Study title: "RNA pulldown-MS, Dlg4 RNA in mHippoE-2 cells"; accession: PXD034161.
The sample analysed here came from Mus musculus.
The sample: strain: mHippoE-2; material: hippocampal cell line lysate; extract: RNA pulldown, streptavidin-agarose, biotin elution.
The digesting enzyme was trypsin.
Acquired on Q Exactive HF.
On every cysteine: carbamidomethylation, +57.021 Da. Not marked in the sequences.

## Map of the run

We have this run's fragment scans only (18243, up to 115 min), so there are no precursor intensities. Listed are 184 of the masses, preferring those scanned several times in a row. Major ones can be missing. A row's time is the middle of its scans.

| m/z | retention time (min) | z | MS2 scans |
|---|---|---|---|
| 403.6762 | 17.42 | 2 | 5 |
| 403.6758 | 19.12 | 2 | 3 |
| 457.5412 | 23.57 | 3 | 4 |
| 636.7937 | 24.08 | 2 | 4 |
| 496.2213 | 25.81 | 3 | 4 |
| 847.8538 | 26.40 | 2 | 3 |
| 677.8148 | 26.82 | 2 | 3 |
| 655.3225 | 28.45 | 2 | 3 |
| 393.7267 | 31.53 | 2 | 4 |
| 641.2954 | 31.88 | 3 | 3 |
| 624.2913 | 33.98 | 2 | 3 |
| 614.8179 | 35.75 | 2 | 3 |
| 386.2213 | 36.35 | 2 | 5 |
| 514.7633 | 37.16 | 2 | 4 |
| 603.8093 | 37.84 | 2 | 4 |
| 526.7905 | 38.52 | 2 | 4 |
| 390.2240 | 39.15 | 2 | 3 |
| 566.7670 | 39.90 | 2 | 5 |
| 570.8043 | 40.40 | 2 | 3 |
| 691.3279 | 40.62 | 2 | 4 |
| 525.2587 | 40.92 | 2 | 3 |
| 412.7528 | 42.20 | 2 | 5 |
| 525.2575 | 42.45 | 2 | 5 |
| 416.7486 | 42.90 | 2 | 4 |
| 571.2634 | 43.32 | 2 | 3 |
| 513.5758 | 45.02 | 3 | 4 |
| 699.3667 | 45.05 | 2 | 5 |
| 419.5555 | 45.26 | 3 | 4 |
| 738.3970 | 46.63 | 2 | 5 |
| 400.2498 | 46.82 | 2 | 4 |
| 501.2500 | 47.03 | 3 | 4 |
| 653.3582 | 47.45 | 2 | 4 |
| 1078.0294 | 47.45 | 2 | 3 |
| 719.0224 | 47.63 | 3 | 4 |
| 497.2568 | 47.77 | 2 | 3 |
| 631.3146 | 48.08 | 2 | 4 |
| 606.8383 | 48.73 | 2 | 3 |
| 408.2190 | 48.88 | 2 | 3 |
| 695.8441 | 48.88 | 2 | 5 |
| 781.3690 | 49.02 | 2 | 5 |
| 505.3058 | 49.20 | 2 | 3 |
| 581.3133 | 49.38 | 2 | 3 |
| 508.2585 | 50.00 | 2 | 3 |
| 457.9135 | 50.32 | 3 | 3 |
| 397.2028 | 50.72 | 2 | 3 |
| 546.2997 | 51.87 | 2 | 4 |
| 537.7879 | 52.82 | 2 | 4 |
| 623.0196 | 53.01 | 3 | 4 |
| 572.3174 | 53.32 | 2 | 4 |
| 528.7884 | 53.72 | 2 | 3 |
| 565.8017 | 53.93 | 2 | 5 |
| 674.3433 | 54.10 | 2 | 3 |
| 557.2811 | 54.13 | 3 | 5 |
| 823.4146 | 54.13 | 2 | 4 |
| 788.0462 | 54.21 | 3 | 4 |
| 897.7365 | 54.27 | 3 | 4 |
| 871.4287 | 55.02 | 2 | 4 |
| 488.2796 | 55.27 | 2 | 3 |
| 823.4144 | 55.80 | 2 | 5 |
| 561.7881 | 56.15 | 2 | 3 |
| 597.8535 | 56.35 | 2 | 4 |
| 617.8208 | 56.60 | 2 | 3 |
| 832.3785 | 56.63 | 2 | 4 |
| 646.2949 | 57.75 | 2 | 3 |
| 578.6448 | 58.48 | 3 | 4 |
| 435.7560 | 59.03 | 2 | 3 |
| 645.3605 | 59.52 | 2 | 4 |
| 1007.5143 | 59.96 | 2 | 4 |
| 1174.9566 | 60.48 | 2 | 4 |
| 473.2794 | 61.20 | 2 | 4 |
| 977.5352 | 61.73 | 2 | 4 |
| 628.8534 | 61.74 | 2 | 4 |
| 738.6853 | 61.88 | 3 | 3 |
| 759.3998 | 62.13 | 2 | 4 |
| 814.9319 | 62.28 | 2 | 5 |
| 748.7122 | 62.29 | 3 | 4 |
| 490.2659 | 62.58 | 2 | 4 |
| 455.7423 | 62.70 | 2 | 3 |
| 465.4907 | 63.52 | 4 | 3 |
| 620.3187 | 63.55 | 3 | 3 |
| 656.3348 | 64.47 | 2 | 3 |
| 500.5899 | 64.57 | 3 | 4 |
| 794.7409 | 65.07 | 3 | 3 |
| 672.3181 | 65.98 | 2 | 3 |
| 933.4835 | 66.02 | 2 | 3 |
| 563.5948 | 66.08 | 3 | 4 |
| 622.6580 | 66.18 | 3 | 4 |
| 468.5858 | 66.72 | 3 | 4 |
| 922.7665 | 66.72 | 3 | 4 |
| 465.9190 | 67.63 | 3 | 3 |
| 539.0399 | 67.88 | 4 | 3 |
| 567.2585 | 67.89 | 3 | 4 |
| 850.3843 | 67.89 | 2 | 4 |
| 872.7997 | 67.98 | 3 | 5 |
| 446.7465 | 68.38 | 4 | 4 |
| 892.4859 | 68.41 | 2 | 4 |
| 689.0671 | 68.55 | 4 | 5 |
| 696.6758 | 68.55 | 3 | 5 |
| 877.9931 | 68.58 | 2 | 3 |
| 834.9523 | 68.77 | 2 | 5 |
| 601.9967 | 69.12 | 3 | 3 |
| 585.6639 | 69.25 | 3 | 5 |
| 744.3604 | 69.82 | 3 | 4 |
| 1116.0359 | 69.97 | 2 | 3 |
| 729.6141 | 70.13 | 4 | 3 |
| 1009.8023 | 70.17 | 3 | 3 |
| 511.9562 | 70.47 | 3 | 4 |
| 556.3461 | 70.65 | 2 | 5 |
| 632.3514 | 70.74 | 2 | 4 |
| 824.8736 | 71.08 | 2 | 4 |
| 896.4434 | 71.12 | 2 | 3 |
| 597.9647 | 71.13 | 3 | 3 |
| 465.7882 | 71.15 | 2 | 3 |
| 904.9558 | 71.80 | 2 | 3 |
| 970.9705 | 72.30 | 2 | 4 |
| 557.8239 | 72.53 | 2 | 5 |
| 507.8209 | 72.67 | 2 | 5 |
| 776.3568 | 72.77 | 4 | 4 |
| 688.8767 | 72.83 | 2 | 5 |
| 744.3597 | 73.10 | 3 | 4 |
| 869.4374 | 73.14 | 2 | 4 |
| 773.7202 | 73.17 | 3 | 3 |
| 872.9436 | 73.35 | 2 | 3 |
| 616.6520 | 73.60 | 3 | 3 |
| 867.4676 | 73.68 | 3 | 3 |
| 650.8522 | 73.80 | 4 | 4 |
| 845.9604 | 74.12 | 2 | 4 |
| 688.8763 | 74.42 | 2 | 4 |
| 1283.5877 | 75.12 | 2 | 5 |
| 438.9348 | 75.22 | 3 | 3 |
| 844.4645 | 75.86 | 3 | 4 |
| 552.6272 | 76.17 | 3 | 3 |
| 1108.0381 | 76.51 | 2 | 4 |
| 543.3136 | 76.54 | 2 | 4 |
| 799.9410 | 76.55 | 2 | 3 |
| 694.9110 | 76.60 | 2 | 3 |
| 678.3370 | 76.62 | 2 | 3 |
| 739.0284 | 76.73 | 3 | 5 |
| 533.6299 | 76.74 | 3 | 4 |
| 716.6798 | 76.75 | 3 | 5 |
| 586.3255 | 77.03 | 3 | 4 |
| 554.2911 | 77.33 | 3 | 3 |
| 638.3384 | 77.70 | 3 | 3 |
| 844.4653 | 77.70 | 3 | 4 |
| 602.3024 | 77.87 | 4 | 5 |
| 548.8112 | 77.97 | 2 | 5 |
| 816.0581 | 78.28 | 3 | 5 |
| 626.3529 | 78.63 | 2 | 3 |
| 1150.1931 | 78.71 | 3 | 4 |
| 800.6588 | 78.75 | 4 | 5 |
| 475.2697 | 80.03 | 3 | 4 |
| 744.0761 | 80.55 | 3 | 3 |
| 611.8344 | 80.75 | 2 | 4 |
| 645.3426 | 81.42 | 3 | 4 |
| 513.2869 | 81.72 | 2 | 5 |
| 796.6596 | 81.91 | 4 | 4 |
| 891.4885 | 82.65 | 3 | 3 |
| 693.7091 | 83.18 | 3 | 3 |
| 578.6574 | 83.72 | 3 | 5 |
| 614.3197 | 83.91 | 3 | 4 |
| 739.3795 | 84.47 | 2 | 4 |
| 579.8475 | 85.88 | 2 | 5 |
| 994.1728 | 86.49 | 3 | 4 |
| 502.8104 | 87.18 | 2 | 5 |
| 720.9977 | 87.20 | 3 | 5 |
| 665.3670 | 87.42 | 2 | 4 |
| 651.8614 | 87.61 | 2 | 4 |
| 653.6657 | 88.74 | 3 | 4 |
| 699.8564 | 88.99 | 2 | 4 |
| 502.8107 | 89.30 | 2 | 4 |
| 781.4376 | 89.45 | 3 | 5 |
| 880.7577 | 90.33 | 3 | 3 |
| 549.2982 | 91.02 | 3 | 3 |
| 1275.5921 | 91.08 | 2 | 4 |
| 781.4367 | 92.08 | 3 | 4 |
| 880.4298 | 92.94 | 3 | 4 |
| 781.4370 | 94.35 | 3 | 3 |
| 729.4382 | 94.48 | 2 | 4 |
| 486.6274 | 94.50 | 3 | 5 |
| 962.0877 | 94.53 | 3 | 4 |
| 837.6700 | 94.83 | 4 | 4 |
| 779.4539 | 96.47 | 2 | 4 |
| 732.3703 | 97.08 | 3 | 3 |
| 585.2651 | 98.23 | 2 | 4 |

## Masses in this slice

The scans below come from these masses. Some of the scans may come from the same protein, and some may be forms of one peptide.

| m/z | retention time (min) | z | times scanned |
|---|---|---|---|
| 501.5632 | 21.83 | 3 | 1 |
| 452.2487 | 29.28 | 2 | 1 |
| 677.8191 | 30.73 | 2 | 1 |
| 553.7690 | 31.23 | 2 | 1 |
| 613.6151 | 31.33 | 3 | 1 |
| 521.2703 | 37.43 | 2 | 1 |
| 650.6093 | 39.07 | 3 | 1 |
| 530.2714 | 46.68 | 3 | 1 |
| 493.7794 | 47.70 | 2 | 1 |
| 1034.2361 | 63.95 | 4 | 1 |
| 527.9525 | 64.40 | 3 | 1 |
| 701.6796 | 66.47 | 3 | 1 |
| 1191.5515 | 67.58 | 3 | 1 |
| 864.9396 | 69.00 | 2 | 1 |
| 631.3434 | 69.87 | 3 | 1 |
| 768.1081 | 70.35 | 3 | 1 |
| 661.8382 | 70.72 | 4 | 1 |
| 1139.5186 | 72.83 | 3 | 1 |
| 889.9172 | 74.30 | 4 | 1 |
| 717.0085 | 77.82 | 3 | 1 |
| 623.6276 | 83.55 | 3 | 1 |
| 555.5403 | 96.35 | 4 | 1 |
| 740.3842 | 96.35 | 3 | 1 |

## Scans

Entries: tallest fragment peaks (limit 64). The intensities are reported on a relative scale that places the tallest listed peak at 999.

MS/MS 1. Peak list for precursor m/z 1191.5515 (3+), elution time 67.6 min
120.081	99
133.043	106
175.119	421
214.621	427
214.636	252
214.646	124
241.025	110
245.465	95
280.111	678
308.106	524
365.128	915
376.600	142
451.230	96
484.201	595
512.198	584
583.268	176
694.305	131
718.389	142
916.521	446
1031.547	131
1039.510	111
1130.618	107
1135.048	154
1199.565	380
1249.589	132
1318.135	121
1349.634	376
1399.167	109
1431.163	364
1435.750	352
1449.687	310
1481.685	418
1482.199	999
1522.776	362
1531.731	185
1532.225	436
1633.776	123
Match: CFGFVTYSNVEEADAAM[Oxidation]AASPHAVDGNTVELKR - 90%
Peak labels:
1482.199,y28^2+ 13C
365.128,b3
280.111,a2
484.201,a4
512.198,b4
308.106,b2
916.521,y8
175.119,y1
1481.685,y28^2+
1199.565,y23^2+
1349.634,y26^2+
1431.163,y27^2+
1522.776,y14
1435.750,y13
1449.687,y28-CH4SO^2+
1135.048,y22^2+
718.389,y13^2+
694.305,b6-H2O
1031.547,y9
1399.167,y27-CH4SO^2+
1130.618,y10
133.043,a1
120.081,immonium F

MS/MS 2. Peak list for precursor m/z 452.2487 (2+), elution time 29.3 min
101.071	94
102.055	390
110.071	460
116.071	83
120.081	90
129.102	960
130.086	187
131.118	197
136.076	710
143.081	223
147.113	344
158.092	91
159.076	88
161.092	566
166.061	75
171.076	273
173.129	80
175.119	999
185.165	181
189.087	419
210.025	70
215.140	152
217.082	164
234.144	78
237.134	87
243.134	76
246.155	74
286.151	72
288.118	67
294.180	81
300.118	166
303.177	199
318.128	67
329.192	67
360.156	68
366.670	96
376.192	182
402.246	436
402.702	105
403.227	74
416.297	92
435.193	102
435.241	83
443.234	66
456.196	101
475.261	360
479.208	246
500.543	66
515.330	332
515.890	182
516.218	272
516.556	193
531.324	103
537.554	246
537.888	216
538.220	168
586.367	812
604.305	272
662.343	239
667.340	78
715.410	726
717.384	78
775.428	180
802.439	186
Match: TSEALVQR - 99%
Peak labels:
175.119,y1
586.367,y5
715.410,y6
161.092,a2
402.246,y3
189.087,b2
102.055,immonium E
515.330,y4
171.076,b2-H2O
303.177,y2
802.439,y7
300.118,b3-H2O
101.071,immonium Q
158.092,y1-NH3
286.151,y2-NH3
288.118,int. SEA
318.128,b3

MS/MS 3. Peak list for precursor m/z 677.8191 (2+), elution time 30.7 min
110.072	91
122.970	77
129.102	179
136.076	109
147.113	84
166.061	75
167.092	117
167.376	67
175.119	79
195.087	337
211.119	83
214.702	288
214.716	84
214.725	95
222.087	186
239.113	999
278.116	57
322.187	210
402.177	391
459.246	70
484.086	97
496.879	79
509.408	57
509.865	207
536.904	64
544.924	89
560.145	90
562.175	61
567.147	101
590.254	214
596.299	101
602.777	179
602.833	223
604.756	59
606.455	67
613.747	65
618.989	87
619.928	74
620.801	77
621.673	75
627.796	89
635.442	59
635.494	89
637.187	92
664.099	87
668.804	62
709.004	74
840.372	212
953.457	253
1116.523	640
Match: THYLDEHHFR - 99%
Peak labels:
239.113,b2
1116.523,y8
402.177,b3
953.457,y7
840.372,y6
322.187,y2
136.076,immonium Y
596.299,y4
110.072,immonium H
211.119,a2
175.119,y1
459.246,y3

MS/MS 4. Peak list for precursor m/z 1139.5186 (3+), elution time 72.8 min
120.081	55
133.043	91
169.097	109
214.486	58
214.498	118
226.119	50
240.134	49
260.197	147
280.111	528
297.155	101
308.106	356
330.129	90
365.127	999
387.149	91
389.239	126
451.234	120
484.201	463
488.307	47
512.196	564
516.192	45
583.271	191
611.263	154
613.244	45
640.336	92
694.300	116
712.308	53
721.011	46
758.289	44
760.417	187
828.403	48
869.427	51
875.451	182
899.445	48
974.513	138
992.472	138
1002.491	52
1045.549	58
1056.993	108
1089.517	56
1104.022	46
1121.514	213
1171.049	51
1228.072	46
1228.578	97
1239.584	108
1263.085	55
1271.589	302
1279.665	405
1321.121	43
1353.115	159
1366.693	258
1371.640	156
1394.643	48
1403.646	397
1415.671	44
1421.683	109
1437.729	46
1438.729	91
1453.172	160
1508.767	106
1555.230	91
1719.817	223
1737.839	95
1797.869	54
Compared with scan 1, the neutral mass is about 156.10 Da lighter. The peaks in common include scan 1's b2, b3 and b4. Moved by the same mass, divided by the ion's charge: scan 1's y8 to 760.417 (y7 here), y9 to 875.451 (y8 here), y10 to 974.513 (y9 here), y13 to 1279.665 (y12 here), y13^2+ to 640.336 (y12^2+ here).
Match: CFGFVTYSNVEEADAAM[Oxidation]AASPHAVDGNTVELK - 99%
Peak labels:
365.127,b3
512.196,b4
280.111,a2
484.201,a4
1279.665,y12
1403.646,y27^2+
308.106,b2
1271.589,y25^2+
1366.693,y13
1121.514,y22^2+
583.271,a5
760.417,y7
875.451,y8
1453.172,y28^2+
1353.115,y26^2+
1371.640,y27-CH4SO^2+
611.263,b5
260.197,y2
974.513,y9
992.472,y20^2+
389.239,y3
451.234,int. FGFV
694.300,b6-H2O
1239.584,y25-CH4SO^2+
1056.993,y21^2+
1508.767,y15
1228.578,y24^2+ 13C
640.336,y12^2+
387.149,int. EADA
133.043,a1
1555.230,y30^2+
330.129,int. EEA
1045.549,y10
1089.517,y22-CH4SO^2+
120.081,immonium F
1263.085,y25-NH3^2+
1797.869,y18
712.308,b6
1171.049,y23^2+
1394.643,y27-H2O^2+
828.403,y16^2+
899.445,y18^2+
488.307,y4
1228.072,y24^2+
1437.729,y14
1321.121,y26-CH4SO^2+

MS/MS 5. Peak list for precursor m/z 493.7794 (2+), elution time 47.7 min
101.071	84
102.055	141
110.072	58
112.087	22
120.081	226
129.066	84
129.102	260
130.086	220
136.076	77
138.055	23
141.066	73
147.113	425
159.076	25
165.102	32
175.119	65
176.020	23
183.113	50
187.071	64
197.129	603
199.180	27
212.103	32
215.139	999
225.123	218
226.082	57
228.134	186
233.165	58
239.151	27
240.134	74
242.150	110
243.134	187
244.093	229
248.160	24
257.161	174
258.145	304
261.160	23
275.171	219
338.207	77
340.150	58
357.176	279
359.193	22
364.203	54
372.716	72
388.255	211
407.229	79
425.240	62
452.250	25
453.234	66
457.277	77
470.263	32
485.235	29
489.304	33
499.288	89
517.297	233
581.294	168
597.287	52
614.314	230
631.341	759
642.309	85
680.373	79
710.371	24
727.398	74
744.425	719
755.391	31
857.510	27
Match: ELLNELQK - 99%
Peak labels:
215.139,a2
631.341,y5
744.425,y6
147.113,y1
258.145,y2-NH3
357.176,int. LNE
129.102,y1-H2O
517.297,y4
614.314,y5-NH3
244.093,int. NE
130.086,y1-NH3
275.171,y2
225.123,b2-H2O
388.255,y3
243.134,b2
228.134,int. LN
257.161,y2-H2O
581.294,b5-H2O
102.055,a1
242.150,int. LQ
499.288,y4-H2O
101.071,immonium Q
338.207,b3-H2O
727.398,y6-NH3
372.716,y6^2+
453.234,b4-NH3
226.082,int. NE-H2O
364.203,y6-NH3^2+
470.263,b4
485.235,int. NELQ
857.510,y7
452.250,b4-H2O

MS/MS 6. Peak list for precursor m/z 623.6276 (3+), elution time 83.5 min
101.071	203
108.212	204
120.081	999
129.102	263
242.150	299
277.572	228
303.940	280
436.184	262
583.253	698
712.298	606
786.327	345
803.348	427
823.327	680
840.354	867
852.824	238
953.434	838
Match: VCNVCLGILQEFCEK - 90%
Peak labels:
120.081,immonium F
840.354,y6
953.434,y7
583.253,y4
823.327,y6-NH3
712.298,y5
803.348,b7
786.327,b7-NH3
242.150,int. LQ
129.102,y1-H2O
436.184,y3
101.071,immonium Q

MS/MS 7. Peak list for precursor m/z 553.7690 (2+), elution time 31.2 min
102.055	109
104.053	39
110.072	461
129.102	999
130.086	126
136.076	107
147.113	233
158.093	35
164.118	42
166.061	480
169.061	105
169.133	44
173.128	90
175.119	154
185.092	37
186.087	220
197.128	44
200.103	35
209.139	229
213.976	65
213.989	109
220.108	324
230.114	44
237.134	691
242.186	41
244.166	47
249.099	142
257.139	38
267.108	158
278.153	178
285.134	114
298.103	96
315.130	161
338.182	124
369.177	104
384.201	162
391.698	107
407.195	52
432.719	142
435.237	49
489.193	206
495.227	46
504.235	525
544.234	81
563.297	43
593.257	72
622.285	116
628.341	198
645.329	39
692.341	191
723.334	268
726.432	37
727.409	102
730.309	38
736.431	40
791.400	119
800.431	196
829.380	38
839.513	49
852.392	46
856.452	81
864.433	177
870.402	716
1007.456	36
Match: VHFTSQEMK - 99%
Peak labels:
129.102,y1-H2O
870.402,y7
237.134,b2
504.235,y8^2+
110.072,immonium H
723.334,y6
147.113,y1
209.139,a2
278.153,y2
384.201,b3
130.086,y1-NH3
622.285,y5
102.055,immonium E
407.195,y3
852.392,y7-H2O
495.227,y8-H2O^2+
104.053,immonium M
829.380,b7
1007.456,y8

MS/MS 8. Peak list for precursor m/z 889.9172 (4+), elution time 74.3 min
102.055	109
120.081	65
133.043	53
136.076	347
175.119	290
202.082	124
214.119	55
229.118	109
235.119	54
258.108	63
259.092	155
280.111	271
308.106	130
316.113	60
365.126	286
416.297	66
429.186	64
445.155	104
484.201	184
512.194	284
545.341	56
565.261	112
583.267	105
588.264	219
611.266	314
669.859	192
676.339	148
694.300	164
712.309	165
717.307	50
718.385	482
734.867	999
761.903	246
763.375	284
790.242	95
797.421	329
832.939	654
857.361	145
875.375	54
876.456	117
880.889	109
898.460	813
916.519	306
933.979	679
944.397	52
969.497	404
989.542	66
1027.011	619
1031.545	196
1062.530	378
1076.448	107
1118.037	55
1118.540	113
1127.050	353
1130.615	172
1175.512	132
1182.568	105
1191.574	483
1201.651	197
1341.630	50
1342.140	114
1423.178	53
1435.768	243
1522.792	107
Relative to scan 1, this peptide measures about 15.99 Da lighter. Shared peaks include that scan's b4, y1, y8, y9, y10, y13, y13^2+ and y14. Moved by the same mass, divided by the ion's charge: that scan's y22^2+ to 1127.050, y23^2+ to 1191.574, y26^2+ to 1341.630, y27^2+ to 1423.178.
Match: CFGFVTYSNVEEADAAMAASPHAVDGNTVELKR - 99%
Peak labels:
898.460,y17^2+
933.979,y18^2+
832.939,y16^2+
1027.011,y20^2+
1191.574,y23^2+
718.385,y13^2+
969.497,y19^2+
1062.530,y21^2+
1127.050,y22^2+
136.076,immonium Y
797.421,y15^2+
611.266,b5
916.519,y8
175.119,y1
365.126,b3
512.194,b4
280.111,a2
761.903,y14^2+
1435.768,y13
1201.651,y11
1031.545,y9
669.859,y12^2+
484.201,a4
1130.615,y10
712.309,b6
694.300,b6-H2O
259.092,int. EE
857.361,b7-H2O
1175.512,b10
308.106,b2
202.082,int. SN
1342.140,y26^2+ 13C
1118.540,y22-NH3^2+
102.055,immonium E
229.118,int. VE
1076.448,b9
1522.792,y14
583.267,a5
1182.568,y23-H2O^2+
445.155,int. EEAD
416.297,y3
120.081,immonium F
258.108,int. ADA
316.113,int. EAD
545.341,y4
1118.037,y22-H2O^2+
214.119,int. NV
875.375,b7
235.119,int. PH
1423.178,y27^2+
133.043,a1
944.397,b8-H2O
1341.630,y26^2+

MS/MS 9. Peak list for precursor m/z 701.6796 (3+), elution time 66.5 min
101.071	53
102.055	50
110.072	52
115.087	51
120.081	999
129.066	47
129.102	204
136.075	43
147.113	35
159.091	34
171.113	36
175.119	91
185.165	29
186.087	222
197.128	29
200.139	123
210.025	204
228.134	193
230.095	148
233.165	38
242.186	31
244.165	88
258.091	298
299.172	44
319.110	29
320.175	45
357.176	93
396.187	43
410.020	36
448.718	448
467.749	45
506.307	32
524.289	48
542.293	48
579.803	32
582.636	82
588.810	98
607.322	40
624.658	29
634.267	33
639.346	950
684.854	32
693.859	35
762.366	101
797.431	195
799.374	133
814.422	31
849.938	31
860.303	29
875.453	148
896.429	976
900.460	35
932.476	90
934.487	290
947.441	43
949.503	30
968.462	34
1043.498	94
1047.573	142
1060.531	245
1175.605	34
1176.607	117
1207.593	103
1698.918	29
Match: IKEEDFLGQFPCPPNSPK - 99%
Peak labels:
120.081,immonium F
896.429,y8
639.346,y6
448.718,y8^2+
258.091,int. PC
1060.531,b9
186.087,int. GQ
129.102,y1-H2O
230.095,int. PC-CO
875.453,b7
799.374,y7
1207.593,b10
762.366,b6
1043.498,y9
932.476,b8
244.165,y2
101.071,immonium Q
102.055,immonium E
542.293,y5
320.175,y6^2+
299.172,int. LGQ
396.187,int. PPNS
171.113,int. LG
147.113,y1
242.186,b2
Further peaks fit a co-eluting peptide: NLELHYQAFLR (2+, m/z 702.38): y1 175.119, b2 228.134, b3 357.176, y4 506.307, b5 607.322, y6 797.431, y7 934.487, y8 1047.573

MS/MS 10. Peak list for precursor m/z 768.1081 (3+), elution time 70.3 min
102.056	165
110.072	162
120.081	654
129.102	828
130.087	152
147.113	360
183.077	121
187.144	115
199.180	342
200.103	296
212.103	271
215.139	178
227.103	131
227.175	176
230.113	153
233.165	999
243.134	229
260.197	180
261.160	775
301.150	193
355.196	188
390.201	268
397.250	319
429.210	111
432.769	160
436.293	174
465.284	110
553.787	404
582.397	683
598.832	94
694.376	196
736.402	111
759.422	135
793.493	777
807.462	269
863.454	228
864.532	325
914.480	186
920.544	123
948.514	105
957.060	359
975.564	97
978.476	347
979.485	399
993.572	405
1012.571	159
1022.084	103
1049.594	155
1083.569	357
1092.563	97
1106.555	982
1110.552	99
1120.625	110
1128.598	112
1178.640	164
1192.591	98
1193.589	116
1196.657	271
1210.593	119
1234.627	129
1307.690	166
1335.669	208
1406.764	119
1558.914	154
Match: FLEPEKPELILEAPNPPLKK - 99%
Peak labels:
233.165,a2
129.102,y1-H2O
793.493,y7
261.160,b2
582.397,y5
120.081,immonium F
993.572,y9
147.113,y1
957.060,y17^2+
1083.569,b9
199.180,int. LI-CO
864.532,y8
397.250,y7^2+
1196.657,b10
212.103,int. PN
390.201,b3
243.134,int. LE
694.376,int. PEKPEL
355.196,int. PEK
215.139,int. LE-CO
227.175,int. LI
436.293,int. PPLK
102.056,immonium E
1178.640,b10-H2O
432.769,y8^2+
1012.571,y18-H2O^2+
1558.914,y14
130.087,y1-NH3
227.103,int. EP
975.564,y9-H2O
598.832,b10^2+

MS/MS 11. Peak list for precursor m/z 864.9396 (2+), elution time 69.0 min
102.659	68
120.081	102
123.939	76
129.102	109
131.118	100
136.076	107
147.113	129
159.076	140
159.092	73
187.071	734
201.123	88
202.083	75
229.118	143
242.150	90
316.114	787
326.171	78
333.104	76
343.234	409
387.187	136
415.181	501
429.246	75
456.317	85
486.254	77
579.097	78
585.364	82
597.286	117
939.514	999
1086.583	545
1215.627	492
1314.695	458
Match: GEEVVEFPQEELPVK - 99%
Peak labels:
939.514,y8
316.114,b3
187.071,b2
1086.583,y9
415.181,b4
1215.627,y10
1314.695,y11
343.234,y3
229.118,int. EV
159.076,a2
387.187,a4
147.113,y1
597.286,int. PQEEL
129.102,y1-H2O
120.081,immonium F
201.123,int. EV-CO
456.317,y4
585.364,y5

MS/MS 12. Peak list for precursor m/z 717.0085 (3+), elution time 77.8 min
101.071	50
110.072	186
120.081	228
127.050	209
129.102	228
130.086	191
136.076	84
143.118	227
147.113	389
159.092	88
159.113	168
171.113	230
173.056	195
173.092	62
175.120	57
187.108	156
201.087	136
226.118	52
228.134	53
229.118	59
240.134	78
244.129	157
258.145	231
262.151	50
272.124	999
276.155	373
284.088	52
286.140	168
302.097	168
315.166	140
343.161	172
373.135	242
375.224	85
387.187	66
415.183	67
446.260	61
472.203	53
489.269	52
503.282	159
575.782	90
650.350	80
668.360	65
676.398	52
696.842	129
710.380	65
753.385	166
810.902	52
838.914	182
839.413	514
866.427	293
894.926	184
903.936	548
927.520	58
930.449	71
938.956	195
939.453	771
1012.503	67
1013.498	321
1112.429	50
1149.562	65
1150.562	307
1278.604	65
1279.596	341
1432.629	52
Match: GDVAEGDLIEHFSQ[Deamidated]FGAVEK - 98%
Peak labels:
272.124,b3
939.453,y17^2+
903.936,y16^2+
839.413,y15^2+
147.113,y1
276.155,y2
1279.596,y11
1013.498,y9
1150.562,y10
866.427,y8
373.135,int. AEGD
258.145,y2-H2O
171.113,int. VA
129.102,y1-H2O
120.081,immonium F
143.118,int. VA-CO
173.056,b2
130.086,y1-NH3
110.072,immonium H
894.926,y16-H2O^2+
343.161,b4
286.140,int. DVA
302.097,int. EGD
753.385,y13^2+
503.282,y5
244.129,a3
315.166,a4
201.087,int. AE
696.842,y12^2+
575.782,y10^2+
375.224,y3
650.350,y6
930.449,y17-H2O^2+
415.183,int. DVAE
173.092,int. AE-CO
446.260,y4
229.118,int. DL
472.203,b5
228.134,int. GAV
284.088,int. EGD-H2O
810.902,y14^2+

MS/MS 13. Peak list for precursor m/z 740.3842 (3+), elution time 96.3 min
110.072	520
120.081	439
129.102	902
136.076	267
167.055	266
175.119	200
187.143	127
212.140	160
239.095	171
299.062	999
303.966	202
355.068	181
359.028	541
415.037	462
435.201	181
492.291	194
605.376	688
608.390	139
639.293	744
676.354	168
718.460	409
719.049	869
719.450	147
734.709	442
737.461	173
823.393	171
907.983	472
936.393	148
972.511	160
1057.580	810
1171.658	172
Match: KM[Oxidation]ESSVEELISDHLLAVFR - 90%
Peak labels:
719.049,parent-CH4SO^3+
1057.580,y9
605.376,y5
110.072,immonium H
907.983,y16^2+
734.709,parent-NH3^3+
120.081,immonium F
718.460,y6
175.119,y1
492.291,y4
972.511,y17^2+
212.140,b2-CH4SO
936.393,b8

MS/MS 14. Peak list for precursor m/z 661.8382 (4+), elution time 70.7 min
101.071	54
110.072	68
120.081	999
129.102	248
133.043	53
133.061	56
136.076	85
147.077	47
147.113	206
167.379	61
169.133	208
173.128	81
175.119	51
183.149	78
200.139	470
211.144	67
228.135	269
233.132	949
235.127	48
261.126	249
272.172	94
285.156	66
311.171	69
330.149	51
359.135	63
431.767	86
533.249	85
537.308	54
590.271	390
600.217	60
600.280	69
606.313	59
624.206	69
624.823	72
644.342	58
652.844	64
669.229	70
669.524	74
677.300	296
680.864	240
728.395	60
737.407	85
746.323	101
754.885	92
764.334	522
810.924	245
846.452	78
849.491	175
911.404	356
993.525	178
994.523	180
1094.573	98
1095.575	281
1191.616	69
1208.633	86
Match: M[Oxidation]LPLTEENKHVAQLLFSSGTCPR - 90%
Peak labels:
120.081,immonium F
233.132,a2
764.334,y7
590.271,y5
911.404,y8
677.300,y6
261.126,b2
810.924,b14^2+
746.323,y7-H2O
272.172,y2
533.249,y4
183.149,int. LP-CO
110.072,immonium H
211.144,int. LP
101.071,immonium Q
133.043,immonium C(cam)
175.119,y1
330.149,y6-H2O^2+

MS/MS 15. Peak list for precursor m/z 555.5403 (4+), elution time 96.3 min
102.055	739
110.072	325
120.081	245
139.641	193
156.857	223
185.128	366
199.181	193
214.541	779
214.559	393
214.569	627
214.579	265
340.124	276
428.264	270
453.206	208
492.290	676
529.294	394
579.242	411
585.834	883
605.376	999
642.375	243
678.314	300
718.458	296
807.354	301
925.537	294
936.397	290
The same neutral mass as scan 13, in a different charge state and at about the same time. Recurring here: scan 13's b8, y4, y5 and y6.
Match: KM[Oxidation]ESSVEELISDHLLAVFR - 99%
Peak labels:
605.376,y5
585.834,y10^2+
102.055,immonium E
492.290,y4
579.242,b5
529.294,y9^2+
185.128,int. LA
110.072,immonium H
807.354,b7
678.314,b6
718.458,y6
936.397,b8
340.124,int. SDH
428.264,y7^2+
120.081,immonium F
642.375,y11^2+
453.206,int. ISDH

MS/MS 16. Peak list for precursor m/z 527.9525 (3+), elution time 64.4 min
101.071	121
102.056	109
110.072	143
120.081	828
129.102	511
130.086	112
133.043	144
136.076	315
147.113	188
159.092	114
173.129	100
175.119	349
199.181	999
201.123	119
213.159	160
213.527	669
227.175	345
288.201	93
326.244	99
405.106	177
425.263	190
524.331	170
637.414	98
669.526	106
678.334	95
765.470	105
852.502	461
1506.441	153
Match: LIDECVSQIVLHR - 99%
Peak labels:
199.181,a2
852.502,y7
175.119,y1
227.175,b2
425.263,y3
405.106,int. DEC
524.331,y4
213.159,int. IV
133.043,immonium C(cam)
110.072,immonium H
101.071,immonium Q
102.056,immonium E
765.470,y6
326.244,int. IVL
637.414,y5
678.334,y11^2+

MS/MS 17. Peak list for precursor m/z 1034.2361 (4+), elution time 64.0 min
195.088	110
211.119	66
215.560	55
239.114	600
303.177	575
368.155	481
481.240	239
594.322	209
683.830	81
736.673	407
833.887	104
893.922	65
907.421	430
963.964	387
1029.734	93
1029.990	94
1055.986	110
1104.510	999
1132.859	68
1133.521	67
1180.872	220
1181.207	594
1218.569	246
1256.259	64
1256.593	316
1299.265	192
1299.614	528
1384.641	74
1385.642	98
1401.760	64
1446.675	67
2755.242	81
Match: none found

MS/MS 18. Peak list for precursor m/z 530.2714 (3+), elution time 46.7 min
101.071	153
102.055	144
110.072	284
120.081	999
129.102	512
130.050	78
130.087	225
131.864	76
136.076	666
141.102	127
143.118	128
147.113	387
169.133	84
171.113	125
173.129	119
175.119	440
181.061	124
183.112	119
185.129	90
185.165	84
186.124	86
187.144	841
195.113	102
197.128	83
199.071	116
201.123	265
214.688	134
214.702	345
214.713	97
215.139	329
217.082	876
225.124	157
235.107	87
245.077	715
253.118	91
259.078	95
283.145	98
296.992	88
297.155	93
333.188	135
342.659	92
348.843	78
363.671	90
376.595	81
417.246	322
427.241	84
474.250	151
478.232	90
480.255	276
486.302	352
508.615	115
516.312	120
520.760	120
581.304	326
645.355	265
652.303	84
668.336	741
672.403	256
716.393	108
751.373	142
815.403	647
Match: TLPAQGM[Oxidation]GTAEVLER - 90%
Peak labels:
187.144,a2
175.119,y1
215.139,b2
417.246,y3
645.355,y5
101.071,immonium Q
102.055,immonium E
516.312,y4
716.393,y6
197.128,b2-H2O

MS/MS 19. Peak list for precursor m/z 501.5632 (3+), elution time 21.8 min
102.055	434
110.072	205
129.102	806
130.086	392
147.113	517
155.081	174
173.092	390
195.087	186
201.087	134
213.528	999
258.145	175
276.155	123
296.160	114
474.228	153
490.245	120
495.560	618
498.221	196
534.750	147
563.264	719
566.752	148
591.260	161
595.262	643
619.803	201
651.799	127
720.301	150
Match: EAIGHM[Oxidation]KEGEEEK - 99%
Peak labels:
129.102,y1-H2O
563.264,y10-CH4SO^2+
595.262,y10^2+
495.560,parent-H2O^3+
147.113,y1
102.055,a1
130.086,y1-NH3
173.092,a2
110.072,immonium H
619.803,y11-CH4SO^2+
498.221,y8^2+
195.087,int. GH
258.145,y2-H2O
591.260,y5
720.301,y6
566.752,y9^2+
534.750,y9-CH4SO^2+
201.087,b2
651.799,y11^2+
276.155,y2
490.245,b5-H2O
296.160,b3-H2O

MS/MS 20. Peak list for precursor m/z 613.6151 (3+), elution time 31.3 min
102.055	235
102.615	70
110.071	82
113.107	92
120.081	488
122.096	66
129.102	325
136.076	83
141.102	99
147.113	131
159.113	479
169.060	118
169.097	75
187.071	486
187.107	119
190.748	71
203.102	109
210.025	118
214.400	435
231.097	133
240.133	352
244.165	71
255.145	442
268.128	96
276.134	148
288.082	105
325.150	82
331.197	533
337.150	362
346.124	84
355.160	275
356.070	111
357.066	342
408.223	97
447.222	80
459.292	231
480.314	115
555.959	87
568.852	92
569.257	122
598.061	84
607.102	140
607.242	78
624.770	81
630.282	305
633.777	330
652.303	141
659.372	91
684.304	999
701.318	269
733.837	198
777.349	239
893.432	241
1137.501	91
Match: EGVSVTEDESM[Oxidation]AEKPSK - 99%
Peak labels:
684.304,y12^2+
331.197,y3
187.071,b2
159.113,int. VS-CO
633.777,y11^2+
129.102,y1-H2O
355.160,b4-H2O
893.432,y8
777.349,y14^2+
102.055,a1
459.292,y4
733.837,y13^2+
652.303,y12-CH4SO^2+
231.097,int. TE
147.113,y1
569.257,y10^2+
187.107,int. VS
169.060,b2-H2O
203.102,int. TE-CO
268.128,b3-H2O
659.372,y6
1137.501,y10
346.124,int. TED
624.770,y11-H2O^2+
447.222,y8^2+
169.097,int. VS-H2O

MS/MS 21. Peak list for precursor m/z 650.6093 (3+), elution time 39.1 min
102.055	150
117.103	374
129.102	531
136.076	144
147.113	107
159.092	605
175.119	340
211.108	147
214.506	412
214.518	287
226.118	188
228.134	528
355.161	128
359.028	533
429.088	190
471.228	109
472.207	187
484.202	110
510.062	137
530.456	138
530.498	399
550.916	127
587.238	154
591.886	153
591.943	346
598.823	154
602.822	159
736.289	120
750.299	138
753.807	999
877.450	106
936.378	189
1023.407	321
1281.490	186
Match: VQSEPQEESWYDCHR - 99%
Peak labels:
753.807,y11^2+
159.092,immonium W
228.134,b2
175.119,y1
1023.407,y7
936.378,y6
226.118,int. PQ
472.207,y3
1281.490,y9
587.238,y4
102.055,immonium E
211.108,b2-NH3
136.076,immonium Y
750.299,y5
355.161,int. EPQ
484.202,int. EPQE

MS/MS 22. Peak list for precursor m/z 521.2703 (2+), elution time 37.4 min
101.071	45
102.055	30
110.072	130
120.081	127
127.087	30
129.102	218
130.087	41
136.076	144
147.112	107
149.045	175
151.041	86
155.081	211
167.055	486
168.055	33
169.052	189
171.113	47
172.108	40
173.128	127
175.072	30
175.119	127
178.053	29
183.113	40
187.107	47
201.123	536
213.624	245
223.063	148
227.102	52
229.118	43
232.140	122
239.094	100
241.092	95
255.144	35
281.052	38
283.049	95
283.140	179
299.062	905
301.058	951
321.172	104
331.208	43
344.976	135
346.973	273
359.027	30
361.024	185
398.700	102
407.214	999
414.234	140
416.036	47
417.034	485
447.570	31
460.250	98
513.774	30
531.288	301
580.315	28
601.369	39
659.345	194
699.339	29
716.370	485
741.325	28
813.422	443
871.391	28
Match: DLPGQAEVGR - 99%
Peak labels:
407.214,y8^2+
201.123,a2
716.370,y7
813.422,y8
531.288,y5
659.345,y6
283.140,int. PGQ
175.119,y1
232.140,y2
321.172,y6-H2O^2+
398.700,y8-NH3^2+
460.250,y4
101.071,immonium Q
229.118,b2
331.208,y3
102.055,immonium E
699.339,y7-NH3

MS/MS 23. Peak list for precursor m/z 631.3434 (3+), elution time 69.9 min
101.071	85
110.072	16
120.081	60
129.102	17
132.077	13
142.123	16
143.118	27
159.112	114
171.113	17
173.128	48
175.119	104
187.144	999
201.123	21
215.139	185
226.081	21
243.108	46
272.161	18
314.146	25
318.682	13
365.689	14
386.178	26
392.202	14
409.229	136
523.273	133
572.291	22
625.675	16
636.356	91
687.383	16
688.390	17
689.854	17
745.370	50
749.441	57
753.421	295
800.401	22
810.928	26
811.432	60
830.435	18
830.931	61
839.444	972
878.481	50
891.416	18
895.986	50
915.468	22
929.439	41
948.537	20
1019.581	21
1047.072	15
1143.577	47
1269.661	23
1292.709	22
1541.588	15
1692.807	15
Match: unassigned

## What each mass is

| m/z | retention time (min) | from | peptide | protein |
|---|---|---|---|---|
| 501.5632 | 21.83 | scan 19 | EAIGHM[Oxidation]KEGEEEK | Pus10 |
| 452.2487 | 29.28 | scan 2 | TSEALVQR | Spice1 |
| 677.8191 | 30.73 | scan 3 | THYLDEHHFR | Pus10 |
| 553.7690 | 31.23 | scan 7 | VHFTSQEMK | Pus10 |
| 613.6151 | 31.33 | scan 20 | EGVSVTEDESM[Oxidation]AEKPSK | Pus10 |
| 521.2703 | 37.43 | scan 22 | DLPGQAEVGR | Tnks1bp1 |
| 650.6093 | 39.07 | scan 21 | VQSEPQEESWYDCHR | Ddx20 |
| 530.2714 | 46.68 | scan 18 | TLPAQGM[Oxidation]GTAEVLER | Sgpl1 |
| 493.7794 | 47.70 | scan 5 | ELLNELQK | Pus10 |
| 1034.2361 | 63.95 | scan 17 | no label | - |
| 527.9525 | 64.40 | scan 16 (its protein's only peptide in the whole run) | LIDECVSQIVLHR | Diaph3 (rests on one peptide) |
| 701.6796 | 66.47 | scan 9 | IKEEDFLGQFPCPPNSPK | Pus10 |
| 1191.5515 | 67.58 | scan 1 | CFGFVTYSNVEEADAAM[Oxidation]AASPHAVDGNTVELKR | Hnrnpa0 |
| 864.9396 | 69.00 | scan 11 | GEEVVEFPQEELPVK | Spice1 |
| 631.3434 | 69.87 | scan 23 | no label | - |
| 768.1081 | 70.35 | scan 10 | FLEPEKPELILEAPNPPLKK | Pus10 |
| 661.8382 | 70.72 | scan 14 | M[Oxidation]LPLTEENKHVAQLLFSSGTCPR | Pus10 |
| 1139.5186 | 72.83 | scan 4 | CFGFVTYSNVEEADAAM[Oxidation]AASPHAVDGNTVELK | Hnrnpa0 |
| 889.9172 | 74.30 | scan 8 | CFGFVTYSNVEEADAAMAASPHAVDGNTVELKR | Hnrnpa0 |
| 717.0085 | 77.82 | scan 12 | GDVAEGDLIEHFSQ[Deamidated]FGAVEK | Hnrnpa0 |
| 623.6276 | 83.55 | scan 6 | VCNVCLGILQEFCEK | Pus10 |
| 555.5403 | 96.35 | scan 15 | KM[Oxidation]ESSVEELISDHLLAVFR | Pus10 |
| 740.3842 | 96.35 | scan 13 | KM[Oxidation]ESSVEELISDHLLAVFR | Pus10 |

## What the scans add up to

- Scans 1, 4, 8 and 12: 3 peptides of Heterogeneous nuclear ribonucleoprotein A0 (Hnrnpa0, Q9CX86). These scans cover residues 49-81 and 107-126 of its 305 residues.
- Scans 2 and 11: 2 peptides of Spindle and centriole-associated protein 1 (Spice1, Q8C804). These scans cover residues 498-512 and 662-669 of its 860 residues.
- Scans 3, 5, 6, 7, 9, 10, 13, 14, 15, 19 and 20: 10 peptides of tRNA pseudouridine synthase Pus10 (Pus10, Q9D3U0). These scans cover residues 1-23, 43-70, 87-103, 106-120, 254-271, 311-329, 364-372, 396-408 and 464-473 of its 527 residues.